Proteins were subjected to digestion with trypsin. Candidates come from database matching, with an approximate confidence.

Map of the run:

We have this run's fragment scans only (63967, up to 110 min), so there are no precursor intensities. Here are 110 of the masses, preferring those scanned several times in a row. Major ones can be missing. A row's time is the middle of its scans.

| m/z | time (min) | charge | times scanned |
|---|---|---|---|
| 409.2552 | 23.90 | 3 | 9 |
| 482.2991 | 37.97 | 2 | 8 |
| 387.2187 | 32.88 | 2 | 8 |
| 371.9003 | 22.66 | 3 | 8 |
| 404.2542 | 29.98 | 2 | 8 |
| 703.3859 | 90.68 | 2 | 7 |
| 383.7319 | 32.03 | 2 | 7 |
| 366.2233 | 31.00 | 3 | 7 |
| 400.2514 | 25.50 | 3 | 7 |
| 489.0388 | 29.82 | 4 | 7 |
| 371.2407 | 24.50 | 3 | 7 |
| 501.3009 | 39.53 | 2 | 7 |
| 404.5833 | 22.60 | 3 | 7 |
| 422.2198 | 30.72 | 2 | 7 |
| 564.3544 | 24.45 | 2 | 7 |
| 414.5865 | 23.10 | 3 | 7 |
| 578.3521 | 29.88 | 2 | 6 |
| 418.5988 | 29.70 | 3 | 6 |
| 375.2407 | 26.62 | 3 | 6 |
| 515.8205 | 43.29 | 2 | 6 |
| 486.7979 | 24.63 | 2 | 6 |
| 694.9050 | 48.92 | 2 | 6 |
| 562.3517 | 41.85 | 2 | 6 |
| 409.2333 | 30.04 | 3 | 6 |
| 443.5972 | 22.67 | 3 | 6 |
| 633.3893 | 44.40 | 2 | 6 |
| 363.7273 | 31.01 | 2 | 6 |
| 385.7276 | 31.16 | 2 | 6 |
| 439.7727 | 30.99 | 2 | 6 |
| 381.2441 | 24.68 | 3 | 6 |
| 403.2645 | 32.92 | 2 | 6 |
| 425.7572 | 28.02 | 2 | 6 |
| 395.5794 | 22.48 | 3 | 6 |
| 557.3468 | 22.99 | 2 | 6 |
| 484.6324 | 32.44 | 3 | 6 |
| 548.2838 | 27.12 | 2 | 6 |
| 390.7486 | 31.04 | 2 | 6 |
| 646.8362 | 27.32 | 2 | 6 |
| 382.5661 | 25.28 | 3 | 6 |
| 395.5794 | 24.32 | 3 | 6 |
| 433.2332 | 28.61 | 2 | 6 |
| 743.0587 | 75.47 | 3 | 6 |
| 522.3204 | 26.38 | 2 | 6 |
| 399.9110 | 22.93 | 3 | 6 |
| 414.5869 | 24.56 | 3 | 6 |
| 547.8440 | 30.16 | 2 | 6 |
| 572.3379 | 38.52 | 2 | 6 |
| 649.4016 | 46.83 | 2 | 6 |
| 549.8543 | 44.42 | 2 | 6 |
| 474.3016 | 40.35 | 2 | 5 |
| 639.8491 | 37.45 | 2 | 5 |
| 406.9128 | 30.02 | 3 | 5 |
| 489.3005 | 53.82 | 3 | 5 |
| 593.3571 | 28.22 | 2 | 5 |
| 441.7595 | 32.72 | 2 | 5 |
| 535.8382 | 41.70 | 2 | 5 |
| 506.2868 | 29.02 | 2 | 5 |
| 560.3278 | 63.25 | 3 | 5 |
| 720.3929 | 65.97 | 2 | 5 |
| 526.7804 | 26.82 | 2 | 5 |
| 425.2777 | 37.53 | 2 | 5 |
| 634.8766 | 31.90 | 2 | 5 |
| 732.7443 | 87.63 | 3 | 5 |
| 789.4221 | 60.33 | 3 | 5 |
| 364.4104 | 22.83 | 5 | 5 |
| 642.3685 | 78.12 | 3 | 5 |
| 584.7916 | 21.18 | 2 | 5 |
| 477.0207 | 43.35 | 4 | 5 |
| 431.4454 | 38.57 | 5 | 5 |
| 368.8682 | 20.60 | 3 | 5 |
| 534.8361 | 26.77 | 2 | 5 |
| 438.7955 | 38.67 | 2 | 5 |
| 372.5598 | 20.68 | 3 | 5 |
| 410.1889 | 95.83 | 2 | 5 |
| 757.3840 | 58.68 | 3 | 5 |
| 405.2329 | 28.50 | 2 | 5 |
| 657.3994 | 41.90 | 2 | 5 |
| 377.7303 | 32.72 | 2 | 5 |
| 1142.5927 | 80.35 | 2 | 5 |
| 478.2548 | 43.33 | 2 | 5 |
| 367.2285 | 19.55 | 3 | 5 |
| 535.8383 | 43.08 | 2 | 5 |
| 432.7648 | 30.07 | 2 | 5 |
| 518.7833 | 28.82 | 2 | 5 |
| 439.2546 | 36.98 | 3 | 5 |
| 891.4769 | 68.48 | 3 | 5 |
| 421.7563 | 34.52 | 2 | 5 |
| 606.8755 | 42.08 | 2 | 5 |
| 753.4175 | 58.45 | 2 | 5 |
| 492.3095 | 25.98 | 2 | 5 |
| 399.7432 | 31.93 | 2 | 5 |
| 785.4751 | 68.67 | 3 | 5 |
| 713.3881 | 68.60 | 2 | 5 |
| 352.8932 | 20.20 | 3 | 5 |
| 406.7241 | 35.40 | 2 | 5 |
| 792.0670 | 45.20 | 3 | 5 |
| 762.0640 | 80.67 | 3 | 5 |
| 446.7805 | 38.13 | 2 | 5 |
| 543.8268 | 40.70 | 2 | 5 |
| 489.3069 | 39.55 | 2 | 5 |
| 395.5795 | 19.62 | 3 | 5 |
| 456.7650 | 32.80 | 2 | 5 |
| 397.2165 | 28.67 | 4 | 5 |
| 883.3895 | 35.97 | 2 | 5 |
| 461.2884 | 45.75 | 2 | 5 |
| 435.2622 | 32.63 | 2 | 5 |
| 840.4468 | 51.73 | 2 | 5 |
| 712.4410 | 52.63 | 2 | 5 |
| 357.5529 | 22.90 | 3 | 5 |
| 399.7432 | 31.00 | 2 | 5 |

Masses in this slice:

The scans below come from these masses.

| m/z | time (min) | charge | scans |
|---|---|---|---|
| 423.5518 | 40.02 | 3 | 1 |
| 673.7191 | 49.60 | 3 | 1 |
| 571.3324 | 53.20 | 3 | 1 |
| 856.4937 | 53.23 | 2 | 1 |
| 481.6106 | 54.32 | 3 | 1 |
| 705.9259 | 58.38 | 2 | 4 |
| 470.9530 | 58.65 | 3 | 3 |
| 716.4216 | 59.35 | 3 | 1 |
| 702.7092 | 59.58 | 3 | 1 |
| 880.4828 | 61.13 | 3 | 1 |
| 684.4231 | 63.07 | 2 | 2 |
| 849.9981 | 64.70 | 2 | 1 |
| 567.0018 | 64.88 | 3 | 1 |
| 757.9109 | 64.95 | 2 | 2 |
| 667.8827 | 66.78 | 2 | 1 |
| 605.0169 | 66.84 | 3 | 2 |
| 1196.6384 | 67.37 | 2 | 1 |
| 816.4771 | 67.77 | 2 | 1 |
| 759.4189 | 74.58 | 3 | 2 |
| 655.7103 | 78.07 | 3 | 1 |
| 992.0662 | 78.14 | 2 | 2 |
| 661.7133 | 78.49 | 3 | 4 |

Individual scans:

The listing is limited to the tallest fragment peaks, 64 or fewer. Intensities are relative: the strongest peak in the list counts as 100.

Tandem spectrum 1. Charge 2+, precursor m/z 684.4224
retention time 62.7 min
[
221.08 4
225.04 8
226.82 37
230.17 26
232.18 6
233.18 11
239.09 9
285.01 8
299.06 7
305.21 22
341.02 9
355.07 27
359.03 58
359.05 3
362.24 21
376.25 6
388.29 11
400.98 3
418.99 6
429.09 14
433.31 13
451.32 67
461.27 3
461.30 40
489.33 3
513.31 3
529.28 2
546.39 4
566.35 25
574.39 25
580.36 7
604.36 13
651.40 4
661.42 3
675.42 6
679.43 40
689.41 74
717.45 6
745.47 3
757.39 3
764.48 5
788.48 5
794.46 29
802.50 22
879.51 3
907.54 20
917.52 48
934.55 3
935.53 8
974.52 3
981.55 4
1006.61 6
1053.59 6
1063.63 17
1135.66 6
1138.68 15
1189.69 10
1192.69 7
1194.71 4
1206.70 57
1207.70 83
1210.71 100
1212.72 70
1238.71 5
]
Assignments: 451.32 y1+ +K[TMTpro] | 566.35 y2+ +D | 679.43 y3+ +I | 794.46 y4+ +D | 907.54 y5+ +I | 1006.61 y6+ +V | 362.24 b1+ +[TMTpro]-G | 461.30 b2+ +V | 574.39 b3+ +I | 689.41 b4+ +D | 802.50 b5+ +I | 917.52 b6+ +D | 661.42 y3-H2O+ | 433.31 a2+ | 546.39 a3+ | 675.42 parent-H2O++ | 305.21 tag ion
Best candidate: [TMTpro]-GVIDIDK[TMTpro] (fairly high)

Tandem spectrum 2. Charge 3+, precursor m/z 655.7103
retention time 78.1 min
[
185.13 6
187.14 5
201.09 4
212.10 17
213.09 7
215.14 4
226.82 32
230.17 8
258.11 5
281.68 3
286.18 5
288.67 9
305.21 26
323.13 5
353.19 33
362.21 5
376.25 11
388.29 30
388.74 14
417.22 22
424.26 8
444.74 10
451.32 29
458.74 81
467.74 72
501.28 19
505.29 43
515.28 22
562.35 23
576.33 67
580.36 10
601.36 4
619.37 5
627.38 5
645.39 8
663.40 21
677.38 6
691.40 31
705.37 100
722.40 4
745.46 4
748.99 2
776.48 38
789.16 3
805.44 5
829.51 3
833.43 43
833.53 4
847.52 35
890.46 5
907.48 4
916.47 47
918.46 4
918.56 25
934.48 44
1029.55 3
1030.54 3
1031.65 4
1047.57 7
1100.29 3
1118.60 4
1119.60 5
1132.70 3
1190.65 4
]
Assignments: 451.32 y1+ +K[TMTpro] | 580.36 y2+ +E | 663.40 y3+ +T[Dehydrated] | 776.48 y4+ +L | 388.74 y4++ | 847.52 y5+ +A | 424.26 y5++ | 918.56 y6+ +A | 376.25 b1+ +[TMTpro]-A | 505.29 b2+ +E | 576.33 b3+ +A | 705.37 b4+ +E | 833.43 b5+ +Q | 934.48 b6+ +T | 1047.57 b7+ +L | 1118.60 b8+ +A | 562.35 y2-H2O+ | 281.68 y2-H2O++ | 645.39 y3-H2O+ | 829.51 y5-H2O+ | 722.40 y11-NH3++ | 916.47 b6-H2O+ | 1029.55 b7-H2O+ | 1030.54 b7-NH3+ | 677.38 a4+ | 805.44 a5+ | 185.13 int. LA | 187.14 int. TL-CO | 201.09 int. EA | 213.09 int. T[Dehydrated]E | 215.14 int. TL | 258.11 int. EQ | 286.18 int. TLA | 305.21 tag ion | 1119.60 b8+ 13C
Best candidate: [TMTpro]-AEAEQTLAALT[Dehydrated]EK[TMTpro] (medium) / [TMTpro]-AEAEQTLAALTE[Dehydrated]K[TMTpro] (very low)
The doubt is over which residue is modified.

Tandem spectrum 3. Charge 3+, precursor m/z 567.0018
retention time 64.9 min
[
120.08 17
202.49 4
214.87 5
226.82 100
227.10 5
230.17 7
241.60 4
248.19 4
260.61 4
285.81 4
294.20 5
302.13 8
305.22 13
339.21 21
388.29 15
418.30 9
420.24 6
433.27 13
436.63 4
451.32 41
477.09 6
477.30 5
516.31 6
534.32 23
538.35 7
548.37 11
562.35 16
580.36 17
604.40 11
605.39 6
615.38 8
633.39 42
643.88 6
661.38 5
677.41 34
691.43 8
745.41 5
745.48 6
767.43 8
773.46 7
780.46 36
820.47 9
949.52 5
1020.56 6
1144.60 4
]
Assignments: 451.32 y1+ +K[TMTpro] | 580.36 y2+ +E | 677.41 y3+ +P | 339.21 y3++ | 433.27 b1+ +[TMTpro]-Q | 534.32 b2+ +T | 633.39 b3+ +V | 780.46 b4+ +F | 562.35 y2-H2O+ | 516.31 b2-H2O+ | 615.38 b3-H2O+ | 605.39 a3+ | 227.10 int. EP | 120.08 immonium F | 305.22 tag ion
Best candidate: [TMTpro]-QTVFIEPEK[TMTpro] (high)

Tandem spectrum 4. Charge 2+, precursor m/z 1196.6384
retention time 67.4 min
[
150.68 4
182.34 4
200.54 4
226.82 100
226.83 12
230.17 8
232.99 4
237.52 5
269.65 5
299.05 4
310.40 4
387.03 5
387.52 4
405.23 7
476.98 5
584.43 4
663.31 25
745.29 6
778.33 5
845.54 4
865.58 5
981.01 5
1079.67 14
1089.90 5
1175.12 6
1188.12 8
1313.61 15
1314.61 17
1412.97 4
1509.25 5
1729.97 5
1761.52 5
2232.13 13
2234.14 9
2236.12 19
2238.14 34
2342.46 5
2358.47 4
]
Assignments: 405.23 y3+ +VMR | 663.31 y5+ +EE | 778.33 y6+ +D | 1313.61 y11+ | 865.58 b2+ +[TMTpro]-QK[TMTpro] | 1079.67 b4+ +VD | 1729.97 b10+ | 1188.12 parent-NH3++ | 1314.61 y11+ 13C
Best candidate: [TMTpro]-QK[TMTpro]VDLSTFSDEEVMR (fairly high)

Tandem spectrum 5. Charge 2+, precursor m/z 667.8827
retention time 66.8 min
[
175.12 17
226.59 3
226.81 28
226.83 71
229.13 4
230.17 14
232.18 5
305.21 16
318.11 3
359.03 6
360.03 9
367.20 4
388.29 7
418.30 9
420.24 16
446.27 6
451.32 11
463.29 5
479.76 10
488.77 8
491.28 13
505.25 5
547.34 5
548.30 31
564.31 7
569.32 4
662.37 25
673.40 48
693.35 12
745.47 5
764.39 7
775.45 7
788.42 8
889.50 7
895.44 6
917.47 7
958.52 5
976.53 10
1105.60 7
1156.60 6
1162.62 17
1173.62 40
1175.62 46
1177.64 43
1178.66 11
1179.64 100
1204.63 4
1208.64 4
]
Assignments: 175.12 y1+ +R | 446.27 y4+ +SLA | 673.40 y6+ +LN | 788.42 y7+ +D | 917.47 y8+ +E | 418.30 b1+ +[TMTpro]-L | 547.34 b2+ +E | 662.37 b3+ +D | 775.45 b4+ +L | 889.50 b5+ +N | 976.53 b6+ +S | 229.13 y2-NH3+ | 958.52 b6-H2O+ | 305.21 tag ion
Best candidate: [TMTpro]-LEDLNSLAR (high)

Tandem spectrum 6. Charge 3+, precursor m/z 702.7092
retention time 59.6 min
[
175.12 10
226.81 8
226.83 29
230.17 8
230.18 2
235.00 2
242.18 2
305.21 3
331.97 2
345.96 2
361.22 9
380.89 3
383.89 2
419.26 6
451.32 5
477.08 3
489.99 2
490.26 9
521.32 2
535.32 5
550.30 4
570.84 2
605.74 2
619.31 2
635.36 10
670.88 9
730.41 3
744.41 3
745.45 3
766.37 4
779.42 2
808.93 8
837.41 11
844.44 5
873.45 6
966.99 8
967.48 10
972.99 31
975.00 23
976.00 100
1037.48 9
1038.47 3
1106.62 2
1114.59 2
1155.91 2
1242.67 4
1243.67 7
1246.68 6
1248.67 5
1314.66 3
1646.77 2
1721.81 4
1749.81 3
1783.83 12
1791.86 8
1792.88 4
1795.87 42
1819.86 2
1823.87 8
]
Assignments: 175.12 y1+ +R | 361.22 y3+ +SV | 490.26 y4+ +E | 619.31 y5+ +E | 766.37 y6+ +F | 837.41 y7+ +A | 1037.48 y9+ +AE | 844.44 y12++ +MSK[TMTpro] | 419.26 b1+ +[TMTpro]-N | 550.30 b2+ +M | 535.32 b4++ +SK[TMTpro] | 570.84 b5++ +A | 635.36 b6++ +E | 670.88 b7++ +A | 744.41 b8++ +F | 808.93 b9++ +E | 873.45 b10++ +E | 305.21 tag ion
Best candidate: [TMTpro]-NMSK[TMTpro]AEAFEESVR (high)

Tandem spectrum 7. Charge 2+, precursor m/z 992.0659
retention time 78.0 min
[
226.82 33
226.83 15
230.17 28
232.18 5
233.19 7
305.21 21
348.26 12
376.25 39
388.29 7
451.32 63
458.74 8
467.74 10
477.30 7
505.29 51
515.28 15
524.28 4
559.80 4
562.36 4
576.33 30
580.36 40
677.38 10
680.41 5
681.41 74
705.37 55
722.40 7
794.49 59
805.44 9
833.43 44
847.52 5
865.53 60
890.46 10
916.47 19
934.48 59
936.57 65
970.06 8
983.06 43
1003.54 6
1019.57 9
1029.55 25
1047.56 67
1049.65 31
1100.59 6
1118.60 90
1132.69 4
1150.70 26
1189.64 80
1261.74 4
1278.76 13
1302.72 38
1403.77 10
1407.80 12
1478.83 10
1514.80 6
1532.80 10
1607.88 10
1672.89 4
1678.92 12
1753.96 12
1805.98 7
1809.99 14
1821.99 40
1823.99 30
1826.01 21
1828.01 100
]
Assignments: 451.32 y1+ +K[TMTpro] | 580.36 y2+ +E | 681.41 y3+ +T | 794.49 y4+ +L | 865.53 y5+ +A | 936.57 y6+ +A | 1049.65 y7+ +L | 1150.70 y8+ +T | 1278.76 y9+ +Q | 1407.80 y10+ +E | 1478.83 y11+ +A | 1607.88 y12+ +E | 376.25 b1+ +[TMTpro]-A | 505.29 b2+ +E | 576.33 b3+ +A | 705.37 b4+ +E | 833.43 b5+ +Q | 934.48 b6+ +T | 1047.56 b7+ +L | 1118.60 b8+ +A | 1189.64 b9+ +A | 1302.72 b10+ +L | 1403.77 b11+ +T | 1532.80 b12+ +E | 562.36 y2-H2O+ | 847.52 y5-H2O+ | 1132.69 y8-H2O+ | 1261.74 y9-NH3+ | 916.47 b6-H2O+ | 1029.55 b7-H2O+ | 1100.59 b8-H2O+ | 1514.80 b12-H2O+ | 348.26 a1+ | 477.30 a2+ | 677.38 a4+ | 805.44 a5+ | 1019.57 a7+ | 983.06 parent-H2O++ | 305.21 tag ion
Best candidate: [TMTpro]-AEAEQTLAALTEK[TMTpro] (high)

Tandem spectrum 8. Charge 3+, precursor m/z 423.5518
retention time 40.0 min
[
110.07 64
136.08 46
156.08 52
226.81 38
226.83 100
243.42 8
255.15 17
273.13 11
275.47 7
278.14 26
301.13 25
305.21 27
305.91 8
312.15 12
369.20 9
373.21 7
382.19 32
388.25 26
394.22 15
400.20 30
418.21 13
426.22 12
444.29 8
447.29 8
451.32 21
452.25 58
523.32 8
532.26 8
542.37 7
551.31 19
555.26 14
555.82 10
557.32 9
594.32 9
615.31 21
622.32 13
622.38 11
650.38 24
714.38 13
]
Assignments: 156.08 y1+ +H | 255.15 y2+ +V | 418.21 y3+ +Y | 555.26 y4+ +H | 278.14 y4++ | 452.25 b1+ +[TMTpro]-M[Oxidation] | 615.31 b2+ +Y | 714.38 b3+ +V | 426.22 b4++ +H | 400.20 y3-H2O+ | 551.31 b2-CH4SO+ | 650.38 b3-CH4SO+ | 110.07 immonium H | 136.08 immonium Y | 305.21 tag ion
Best candidate: [TMTpro]-M[Oxidation]YVHYVH (high)

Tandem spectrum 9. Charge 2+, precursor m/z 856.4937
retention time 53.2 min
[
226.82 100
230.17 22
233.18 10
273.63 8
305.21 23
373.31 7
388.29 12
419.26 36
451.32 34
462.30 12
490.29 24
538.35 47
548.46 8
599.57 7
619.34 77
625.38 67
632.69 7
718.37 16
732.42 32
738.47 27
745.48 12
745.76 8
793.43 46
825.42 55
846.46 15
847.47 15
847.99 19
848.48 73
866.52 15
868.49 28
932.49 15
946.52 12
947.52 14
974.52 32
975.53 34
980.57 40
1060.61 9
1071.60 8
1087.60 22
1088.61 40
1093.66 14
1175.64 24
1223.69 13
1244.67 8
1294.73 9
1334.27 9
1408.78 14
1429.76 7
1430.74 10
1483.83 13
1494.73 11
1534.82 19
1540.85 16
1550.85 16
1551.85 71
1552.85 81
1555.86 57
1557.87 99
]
Assignments: 451.32 y1+ +K[TMTpro] | 538.35 y2+ +S | 625.38 y3+ +S | 738.47 y4+ +L | 866.52 y5+ +Q | 980.57 y6+ +N | 1093.66 y7+ +I | 419.26 b1+ +[TMTpro]-N | 490.29 b2+ +A | 619.34 b3+ +E | 732.42 b4+ +I | 846.46 b5+ +N | 974.52 b6+ +Q | 1087.60 b7+ +L | 462.30 a2+ | 847.99 parent-NH3++ | 305.21 tag ion | 847.47 b5+ 13C | 975.53 b6+ 13C
Best candidate: [TMTpro]-NAEINQLSSK[TMTpro] (high)

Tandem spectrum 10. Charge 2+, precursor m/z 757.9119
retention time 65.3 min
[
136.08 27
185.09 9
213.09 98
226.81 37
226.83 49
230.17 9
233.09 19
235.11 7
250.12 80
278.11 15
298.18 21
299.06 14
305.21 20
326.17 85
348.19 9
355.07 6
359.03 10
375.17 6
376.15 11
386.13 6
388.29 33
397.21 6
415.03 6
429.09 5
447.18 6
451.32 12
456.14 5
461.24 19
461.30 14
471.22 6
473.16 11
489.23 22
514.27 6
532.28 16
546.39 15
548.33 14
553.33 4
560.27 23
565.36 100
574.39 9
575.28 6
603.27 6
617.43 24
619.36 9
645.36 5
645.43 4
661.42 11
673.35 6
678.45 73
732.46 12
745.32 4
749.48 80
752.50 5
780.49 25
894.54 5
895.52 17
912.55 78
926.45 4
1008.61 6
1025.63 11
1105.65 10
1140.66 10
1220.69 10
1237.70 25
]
Assignments: 565.36 y2+ +K[TMTpro]N | 678.45 y3+ +L | 749.48 y4+ +A | 912.55 y5+ +Y | 1025.63 y6+ +I | 1140.66 y7+ +D | 1237.70 y8+ +P | 619.36 y8++ | 278.11 b2+ +NY | 375.17 b3+ +P | 603.27 b5+ +DI | 548.33 y2-NH3+ | 661.42 y3-NH3+ | 732.46 y4-NH3+ | 895.52 y5-NH3+ | 1008.61 y6-NH3+ | 1220.69 y8-NH3+ | 473.16 b4-NH3+ | 250.12 a2+ | 575.28 a5+ | 185.09 int. PD-CO | 213.09 int. PD | 235.11 int. YA | 326.17 int. PDI | 348.19 int. IYA | 376.15 int. YPD | 489.23 int. YPDI | 546.39 int. LK[TMTpro] | 560.27 int. PDIYA | 617.43 int. ALK[TMTpro] | 673.35 int. PDIYAL | 780.49 int. YALK[TMTpro] | 136.08 immonium Y | 305.21 tag ion
Best candidate: NYPDIYALK[TMTpro]N (high)

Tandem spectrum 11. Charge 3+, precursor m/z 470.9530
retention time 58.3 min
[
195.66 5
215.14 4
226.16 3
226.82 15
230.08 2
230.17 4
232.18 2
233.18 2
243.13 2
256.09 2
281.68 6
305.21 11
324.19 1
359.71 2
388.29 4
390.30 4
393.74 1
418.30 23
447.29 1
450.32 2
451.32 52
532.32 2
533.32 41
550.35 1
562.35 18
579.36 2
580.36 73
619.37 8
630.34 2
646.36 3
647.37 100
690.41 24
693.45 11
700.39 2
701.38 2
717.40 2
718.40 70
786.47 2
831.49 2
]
Assignments: 451.32 y1+ +K[TMTpro] | 226.16 y1++ | 580.36 y2+ +E | 693.45 y3+ +L | 418.30 b1+ +[TMTpro]-I | 533.32 b2+ +D | 647.37 b3+ +N | 718.40 b4+ +A | 831.49 b5+ +L | 562.35 y2-H2O+ | 281.68 y2-H2O++ | 630.34 b3-NH3+ | 700.39 b4-H2O+ | 701.38 b4-NH3+ | 390.30 a1+ | 619.37 a3+ | 690.41 a4+ | 215.14 int. LE-CO | 230.08 int. DN | 243.13 int. LE | 305.21 tag ion
Best candidate: [TMTpro]-IDNALEK[TMTpro] (high)

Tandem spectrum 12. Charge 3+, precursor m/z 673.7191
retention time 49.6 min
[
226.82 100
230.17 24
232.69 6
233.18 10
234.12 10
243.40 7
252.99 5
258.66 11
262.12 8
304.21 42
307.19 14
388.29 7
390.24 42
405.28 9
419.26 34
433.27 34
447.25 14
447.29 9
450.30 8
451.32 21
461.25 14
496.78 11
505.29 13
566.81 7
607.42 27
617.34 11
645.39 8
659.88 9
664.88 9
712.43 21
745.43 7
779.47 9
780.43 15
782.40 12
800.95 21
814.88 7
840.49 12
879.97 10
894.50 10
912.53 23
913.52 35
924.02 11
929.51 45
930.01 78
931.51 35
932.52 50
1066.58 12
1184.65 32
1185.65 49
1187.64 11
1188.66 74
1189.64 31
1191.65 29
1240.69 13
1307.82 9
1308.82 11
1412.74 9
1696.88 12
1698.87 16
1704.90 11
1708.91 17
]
Assignments: 607.42 y2+ +K[TMTpro]R | 304.21 y2++ | 779.47 y4+ +GD | 390.24 y4++ | 894.50 y5+ +D | 1066.58 y7+ +TA | 800.95 y12++ | 419.26 b2+ +[TMTpro]-GG | 712.43 b5+ +PPV | 840.49 b6+ +Q | 1240.69 b10+ | 1412.74 b12+ +GD
Best candidate: [TMTpro]-GGPPVQITADGDK[TMTpro]R (high)

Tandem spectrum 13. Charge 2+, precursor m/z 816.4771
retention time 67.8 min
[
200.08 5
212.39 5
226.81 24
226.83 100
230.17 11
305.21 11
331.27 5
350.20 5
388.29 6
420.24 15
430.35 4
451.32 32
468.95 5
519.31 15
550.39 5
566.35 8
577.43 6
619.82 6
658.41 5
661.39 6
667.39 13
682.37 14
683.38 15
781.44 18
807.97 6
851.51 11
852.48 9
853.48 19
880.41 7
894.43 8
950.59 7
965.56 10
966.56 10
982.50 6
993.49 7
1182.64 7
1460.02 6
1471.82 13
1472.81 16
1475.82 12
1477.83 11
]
Assignments: 451.32 y1+ +K[TMTpro] | 566.35 y2+ +D | 667.39 y3+ +T | 851.51 y5+ +AI | 950.59 y6+ +V | 420.24 b1+ +[TMTpro]-D | 519.31 b2+ +V | 682.37 b3+ +Y | 781.44 b4+ +V | 852.48 b5+ +A | 965.56 b6+ +I | 807.97 parent-NH3++ | 305.21 tag ion | 966.56 b6+ 13C
Best candidate: [TMTpro]-DVYVAITDK[TMTpro] (high)

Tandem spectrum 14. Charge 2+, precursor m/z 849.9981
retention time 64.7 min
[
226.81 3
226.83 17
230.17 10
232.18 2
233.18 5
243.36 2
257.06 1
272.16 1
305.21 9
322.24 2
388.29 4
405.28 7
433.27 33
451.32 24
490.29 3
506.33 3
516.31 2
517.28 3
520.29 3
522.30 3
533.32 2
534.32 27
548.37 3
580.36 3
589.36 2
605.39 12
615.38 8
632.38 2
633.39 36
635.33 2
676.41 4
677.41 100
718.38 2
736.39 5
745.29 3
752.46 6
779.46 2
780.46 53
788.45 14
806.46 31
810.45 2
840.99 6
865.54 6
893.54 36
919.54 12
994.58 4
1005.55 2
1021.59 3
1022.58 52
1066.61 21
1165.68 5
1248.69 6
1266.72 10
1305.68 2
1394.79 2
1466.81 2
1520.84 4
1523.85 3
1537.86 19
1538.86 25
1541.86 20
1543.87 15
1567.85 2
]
The same neutral mass as scan 3, in a different charge state and at about the same time. Recurring here: scan 3's b1+, b2+, b3+, b4+, y1+, y2+ and y3+.
Assignments: 451.32 y1+ +K[TMTpro] | 580.36 y2+ +E | 677.41 y3+ +P | 806.46 y4+ +E | 919.54 y5+ +I | 1066.61 y6+ +F | 1165.68 y7+ +V | 1266.72 y8+ +T | 433.27 b1+ +[TMTpro]-Q | 534.32 b2+ +T | 633.39 b3+ +V | 780.46 b4+ +F | 893.54 b5+ +I | 1022.58 b6+ +E | 1248.69 b8+ +PE | 788.45 y4-H2O+ | 516.31 b2-H2O+ | 615.38 b3-H2O+ | 1005.55 b6-NH3+ | 405.28 a1+ | 506.33 a2+ | 605.39 a3+ | 752.46 a4+ | 865.54 a5+ | 994.58 a6+ | 840.99 parent-H2O++ | 305.21 tag ion
Best candidate: [TMTpro]-QTVFIEPEK[TMTpro] (high)

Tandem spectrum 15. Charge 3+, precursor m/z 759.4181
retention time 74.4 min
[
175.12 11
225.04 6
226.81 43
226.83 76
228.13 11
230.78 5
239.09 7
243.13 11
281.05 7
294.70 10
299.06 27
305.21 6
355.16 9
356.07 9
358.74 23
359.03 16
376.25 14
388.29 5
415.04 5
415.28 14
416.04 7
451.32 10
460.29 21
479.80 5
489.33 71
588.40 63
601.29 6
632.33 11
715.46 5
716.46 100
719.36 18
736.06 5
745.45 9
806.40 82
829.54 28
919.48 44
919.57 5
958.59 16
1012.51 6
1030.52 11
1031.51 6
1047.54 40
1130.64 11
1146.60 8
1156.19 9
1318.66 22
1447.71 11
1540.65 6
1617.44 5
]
Assignments: 175.12 y1+ +R | 460.29 y4+ +TLA | 632.33 y6+ +GD | 719.36 y7+ +S | 806.40 y8+ +S | 919.48 y9+ +I | 1047.54 y10+ +Q | 1146.60 y11+ +V | 1318.66 y13+ +DG | 1447.71 y14+ +E | 376.25 b1+ +[TMTpro]-A | 489.33 b2+ +I | 588.40 b3+ +V | 716.46 b4+ +Q | 829.54 b5+ +L | 958.59 b6+ +E | 1130.64 b8+ +DG | 1030.52 y10-NH3+ | 228.13 int. VQ | 243.13 int. LE | 305.21 tag ion
Best candidate: [TMTpro]-AIVQLEDGVQISSGDTLAR (high)

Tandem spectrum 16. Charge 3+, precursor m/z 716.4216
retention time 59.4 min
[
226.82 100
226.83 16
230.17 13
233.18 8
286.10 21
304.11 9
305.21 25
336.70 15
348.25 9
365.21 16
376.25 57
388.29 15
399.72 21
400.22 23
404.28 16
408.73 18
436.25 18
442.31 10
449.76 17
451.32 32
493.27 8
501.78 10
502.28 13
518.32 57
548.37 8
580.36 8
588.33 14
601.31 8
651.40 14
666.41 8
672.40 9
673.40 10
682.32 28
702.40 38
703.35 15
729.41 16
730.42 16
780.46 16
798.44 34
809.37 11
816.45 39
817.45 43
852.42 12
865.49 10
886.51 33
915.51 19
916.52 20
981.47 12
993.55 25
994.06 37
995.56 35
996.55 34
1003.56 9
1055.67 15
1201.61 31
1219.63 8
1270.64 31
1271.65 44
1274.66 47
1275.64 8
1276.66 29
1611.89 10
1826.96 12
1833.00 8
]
Assignments: 451.32 y1+ +K[TMTpro] | 442.31 y2++ +K[TMTpro] | 1055.67 y4+ +GD | 666.41 y6++ +YI | 780.46 y8++ +DI | 886.51 y10++ +PN[Deamidated] | 376.25 b1+ +[TMTpro]-A | 588.33 b3+ +PN[Deamidated] | 703.35 b4+ +D | 816.45 b5+ +I | 348.25 a1+ | 305.21 tag ion
Best candidate: [TMTpro]-APN[Deamidated]DIYIGDK[TMTpro]K[TMTpro] (high)

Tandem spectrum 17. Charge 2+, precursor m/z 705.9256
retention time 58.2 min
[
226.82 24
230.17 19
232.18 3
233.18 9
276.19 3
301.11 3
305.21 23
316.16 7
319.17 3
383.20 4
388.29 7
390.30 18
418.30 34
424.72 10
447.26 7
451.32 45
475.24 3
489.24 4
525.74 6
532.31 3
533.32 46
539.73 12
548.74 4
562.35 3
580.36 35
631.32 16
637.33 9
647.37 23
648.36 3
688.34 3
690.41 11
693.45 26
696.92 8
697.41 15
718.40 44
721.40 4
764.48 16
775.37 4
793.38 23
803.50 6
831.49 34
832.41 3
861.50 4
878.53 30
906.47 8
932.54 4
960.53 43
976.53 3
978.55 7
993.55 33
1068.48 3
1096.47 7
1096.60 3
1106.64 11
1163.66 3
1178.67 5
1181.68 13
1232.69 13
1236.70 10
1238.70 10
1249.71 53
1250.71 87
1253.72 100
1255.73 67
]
The same neutral mass as scan 11, at another charge and at about the same time. The peaks in common include scan 11's b1+, b2+, b3+, b4+, b5+, y1+, y2+ and y3+.
Assignments: 451.32 y1+ +K[TMTpro] | 580.36 y2+ +E | 693.45 y3+ +L | 764.48 y4+ +A | 878.53 y5+ +N | 993.55 y6+ +D | 418.30 b1+ +[TMTpro]-I | 533.32 b2+ +D | 647.37 b3+ +N | 718.40 b4+ +A | 831.49 b5+ +L | 960.53 b6+ +E | 562.35 y2-H2O+ | 861.50 y5-NH3+ | 976.53 y6-NH3+ | 390.30 a1+ | 690.41 a4+ | 803.50 a5+ | 932.54 a6+ | 696.92 parent-H2O++ | 697.41 parent-NH3++ | 301.11 int. DNA | 305.21 tag ion
Best candidate: [TMTpro]-IDNALEK[TMTpro] (high)

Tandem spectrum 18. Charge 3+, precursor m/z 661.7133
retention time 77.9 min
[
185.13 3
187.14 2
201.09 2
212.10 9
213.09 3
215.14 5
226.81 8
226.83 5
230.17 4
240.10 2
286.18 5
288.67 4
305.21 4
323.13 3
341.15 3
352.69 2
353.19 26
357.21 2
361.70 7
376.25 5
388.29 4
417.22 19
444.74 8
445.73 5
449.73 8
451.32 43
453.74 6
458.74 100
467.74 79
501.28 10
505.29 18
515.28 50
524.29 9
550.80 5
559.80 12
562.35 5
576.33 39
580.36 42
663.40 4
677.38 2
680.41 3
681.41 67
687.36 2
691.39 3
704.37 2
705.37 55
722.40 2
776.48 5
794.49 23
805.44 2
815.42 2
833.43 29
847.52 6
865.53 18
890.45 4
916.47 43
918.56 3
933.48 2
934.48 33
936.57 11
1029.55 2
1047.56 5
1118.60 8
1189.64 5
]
The same neutral mass as scan 7, in a different charge state and at about the same time. Recurring here: that scan's b8+, b9+, y1+, y2+, y3+, y4+, y5+ and y6+.
Assignments: 451.32 y1+ +K[TMTpro] | 580.36 y2+ +E | 681.41 y3+ +T | 794.49 y4+ +L | 865.53 y5+ +A | 936.57 y6+ +A | 376.25 b1+ +[TMTpro]-A | 505.29 b2+ +E | 576.33 b3+ +A | 705.37 b4+ +E | 833.43 b5+ +Q | 934.48 b6+ +T | 1047.56 b7+ +L | 1118.60 b8+ +A | 1189.64 b9+ +A | 562.35 y2-H2O+ | 663.40 y3-H2O+ | 776.48 y4-H2O+ | 847.52 y5-H2O+ | 918.56 y6-H2O+ | 687.36 b4-H2O+ | 815.42 b5-H2O+ | 916.47 b6-H2O+ | 1029.55 b7-H2O+ | 677.38 a4+ | 805.44 a5+ | 185.13 int. LA | 187.14 int. TL-CO | 201.09 int. EA | 215.14 int. TL | 286.18 int. TLA | 357.21 int. TLAA | 305.21 tag ion
Best candidate: [TMTpro]-AEAEQTLAALTEK[TMTpro] (high)

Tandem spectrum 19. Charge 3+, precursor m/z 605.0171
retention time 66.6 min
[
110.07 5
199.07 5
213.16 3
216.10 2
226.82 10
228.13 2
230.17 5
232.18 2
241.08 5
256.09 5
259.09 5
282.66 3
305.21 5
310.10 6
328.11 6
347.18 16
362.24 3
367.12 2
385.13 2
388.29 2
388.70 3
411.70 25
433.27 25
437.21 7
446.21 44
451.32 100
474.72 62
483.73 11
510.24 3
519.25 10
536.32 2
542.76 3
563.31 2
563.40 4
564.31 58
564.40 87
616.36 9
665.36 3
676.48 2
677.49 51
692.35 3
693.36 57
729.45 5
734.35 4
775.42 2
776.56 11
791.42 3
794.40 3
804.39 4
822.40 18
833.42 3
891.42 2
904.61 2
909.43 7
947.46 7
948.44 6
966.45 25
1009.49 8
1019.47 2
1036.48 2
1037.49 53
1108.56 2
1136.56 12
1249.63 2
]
Assignments: 451.32 y1+ +K[TMTpro] | 564.40 y2+ +I | 677.49 y3+ +L | 776.56 y4+ +V | 904.61 y6+ +GA | 362.24 b1+ +[TMTpro]-G | 433.27 b2+ +A | 564.31 b3+ +M | 693.36 b4+ +E | 822.40 b5+ +E | 909.43 b6+ +S | 966.45 b7+ +G | 1037.49 b8+ +A | 1136.56 b9+ +V | 1249.63 b10+ +L | 616.36 y9-H2O++ | 804.39 b5-H2O+ | 891.42 b6-H2O+ | 948.44 b7-H2O+ | 1019.47 b8-H2O+ | 536.32 a3+ | 665.36 a4+ | 794.40 a5+ | 1009.49 a8+ | 1108.56 a9+ | 213.16 int. VL | 216.10 int. SGA | 228.13 int. GAV | 241.08 int. EE-H2O | 259.09 int. EE | 305.21 tag ion
Best candidate: [TMTpro]-GAMEESGAVLIK[TMTpro] (high)
Probably mixed in: [TMTpro]-VPDIHNVALMEDR/3 at m/z 604.99, with 729.45 b4+ | 734.35 y6+ | 833.42 y7+ | 947.46 y8+

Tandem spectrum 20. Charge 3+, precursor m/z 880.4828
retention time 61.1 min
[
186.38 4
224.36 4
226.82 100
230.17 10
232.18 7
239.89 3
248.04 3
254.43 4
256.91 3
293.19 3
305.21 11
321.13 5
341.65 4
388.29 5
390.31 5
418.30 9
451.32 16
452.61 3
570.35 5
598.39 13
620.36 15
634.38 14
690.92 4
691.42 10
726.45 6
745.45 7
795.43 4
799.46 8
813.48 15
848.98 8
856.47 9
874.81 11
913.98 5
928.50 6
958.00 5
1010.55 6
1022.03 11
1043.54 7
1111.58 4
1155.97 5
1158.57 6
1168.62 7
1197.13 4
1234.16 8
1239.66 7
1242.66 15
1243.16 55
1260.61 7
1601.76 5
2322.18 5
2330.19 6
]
Assignments: 451.32 y1+ +K[TMTpro] | 598.39 y2+ +F | 726.45 y3+ +Q | 813.48 y4+ +S | 928.50 y5+ +D | 1043.54 y6+ +D | 1158.57 y7+ +D | 1010.55 y12++ | 1111.58 y14++ +SD | 418.30 b1+ +[TMTpro]-L | 620.36 b3+ +SD | 570.35 b5++ +K[TMTpro]S | 634.38 b6++ +Q | 690.92 b7++ +L | 856.47 b10++ +TDD | 913.98 b11++ +D | 390.31 a1+ | 874.81 parent-NH3+++ | 305.21 tag ion
Best candidate: [TMTpro]-LSDK[TMTpro]SQLTDDDSQFK[TMTpro] (high)

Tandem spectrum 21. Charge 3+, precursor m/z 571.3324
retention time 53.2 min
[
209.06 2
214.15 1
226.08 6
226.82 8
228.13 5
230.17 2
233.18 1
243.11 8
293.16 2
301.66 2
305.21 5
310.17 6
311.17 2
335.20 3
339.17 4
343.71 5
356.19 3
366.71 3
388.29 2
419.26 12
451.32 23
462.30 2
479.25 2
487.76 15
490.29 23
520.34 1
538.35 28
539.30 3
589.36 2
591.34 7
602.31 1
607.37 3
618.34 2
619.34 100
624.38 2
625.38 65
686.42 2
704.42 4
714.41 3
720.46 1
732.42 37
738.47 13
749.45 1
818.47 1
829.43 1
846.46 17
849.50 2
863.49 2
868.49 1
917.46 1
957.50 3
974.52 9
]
Same neutral mass as scan 9, at another charge and at about the same time. The peaks in common include that scan's b3+, b4+, b5+, b6+, y1+, y2+, y3+ and y4+.
Assignments: 451.32 y1+ +K[TMTpro] | 538.35 y2+ +S | 625.38 y3+ +S | 738.47 y4+ +L | 419.26 b1+ +[TMTpro]-N | 490.29 b2+ +A | 619.34 b3+ +E | 732.42 b4+ +I | 846.46 b5+ +N | 974.52 b6+ +Q | 520.34 y2-H2O+ | 607.37 y3-H2O+ | 720.46 y4-H2O+ | 849.50 y5-NH3+ | 602.31 b3-NH3+ | 714.41 b4-H2O+ | 829.43 b5-NH3+ | 957.50 b6-NH3+ | 462.30 a2+ | 591.34 a3+ | 704.42 a4+ | 818.47 a5+ | 228.13 int. IN | 243.11 int. NQ | 356.19 int. INQ | 305.21 tag ion
Best candidate: [TMTpro]-NAEINQLSSK[TMTpro] (high)

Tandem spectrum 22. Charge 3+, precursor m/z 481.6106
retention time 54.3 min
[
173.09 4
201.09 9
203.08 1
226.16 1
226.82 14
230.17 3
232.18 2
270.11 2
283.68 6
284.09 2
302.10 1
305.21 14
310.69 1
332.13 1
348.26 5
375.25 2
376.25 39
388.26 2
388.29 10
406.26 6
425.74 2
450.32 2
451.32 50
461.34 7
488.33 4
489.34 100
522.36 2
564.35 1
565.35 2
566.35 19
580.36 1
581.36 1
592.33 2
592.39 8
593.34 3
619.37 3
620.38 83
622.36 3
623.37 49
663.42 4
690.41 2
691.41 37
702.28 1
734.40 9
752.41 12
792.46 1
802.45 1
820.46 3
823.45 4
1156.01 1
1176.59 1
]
Assignments: 451.32 y1+ +K[TMTpro] | 226.16 y1++ | 566.35 y2+ +D | 283.68 y2++ | 623.37 y3+ +G | 752.41 y4+ +E | 823.45 y5+ +A | 376.25 b1+ +[TMTpro]-A | 489.34 b2+ +L | 620.38 b3+ +M | 691.41 b4+ +A | 820.46 b5+ +E | 734.40 y4-H2O+ | 348.26 a1+ | 461.34 a2+ | 663.42 a4+ | 792.46 a5+ | 173.09 int. AE-CO | 201.09 int. AE | 203.08 int. MA | 284.09 int. EGD-H2O | 302.10 int. EGD | 332.13 int. MAE | 305.21 tag ion
Best candidate: [TMTpro]-ALMAEGDK[TMTpro] (high)

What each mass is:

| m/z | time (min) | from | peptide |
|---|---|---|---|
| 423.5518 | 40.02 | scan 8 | [TMTpro]-M[Oxidation]YVHYVH |
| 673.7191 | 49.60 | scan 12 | [TMTpro]-GGPPVQITADGDK[TMTpro]R |
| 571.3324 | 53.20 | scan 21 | [TMTpro]-NAEINQLSSK[TMTpro] |
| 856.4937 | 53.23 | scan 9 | [TMTpro]-NAEINQLSSK[TMTpro] |
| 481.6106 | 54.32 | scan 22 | [TMTpro]-ALMAEGDK[TMTpro] |
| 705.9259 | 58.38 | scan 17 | [TMTpro]-IDNALEK[TMTpro] |
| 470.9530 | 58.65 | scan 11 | [TMTpro]-IDNALEK[TMTpro] |
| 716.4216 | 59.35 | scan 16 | [TMTpro]-APN[Deamidated]DIYIGDK[TMTpro]K[TMTpro] |
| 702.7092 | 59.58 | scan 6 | [TMTpro]-NMSK[TMTpro]AEAFEESVR |
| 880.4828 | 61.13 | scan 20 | [TMTpro]-LSDK[TMTpro]SQLTDDDSQFK[TMTpro] |
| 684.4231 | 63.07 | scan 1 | [TMTpro]-GVIDIDK[TMTpro] |
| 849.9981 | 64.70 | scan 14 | [TMTpro]-QTVFIEPEK[TMTpro] |
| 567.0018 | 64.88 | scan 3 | [TMTpro]-QTVFIEPEK[TMTpro] |
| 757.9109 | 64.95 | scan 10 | NYPDIYALK[TMTpro]N |
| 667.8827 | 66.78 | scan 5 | [TMTpro]-LEDLNSLAR |
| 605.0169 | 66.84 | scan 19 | [TMTpro]-GAMEESGAVLIK[TMTpro] |
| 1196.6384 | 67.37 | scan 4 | [TMTpro]-QK[TMTpro]VDLSTFSDEEVMR |
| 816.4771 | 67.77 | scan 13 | [TMTpro]-DVYVAITDK[TMTpro] |
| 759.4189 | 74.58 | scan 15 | [TMTpro]-AIVQLEDGVQISSGDTLAR |
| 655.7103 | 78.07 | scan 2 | [TMTpro]-AEAEQTLAALT[Dehydrated]EK[TMTpro] (site uncertain) |
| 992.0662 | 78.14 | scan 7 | [TMTpro]-AEAEQTLAALTEK[TMTpro] |
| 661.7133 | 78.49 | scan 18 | [TMTpro]-AEAEQTLAALTEK[TMTpro] |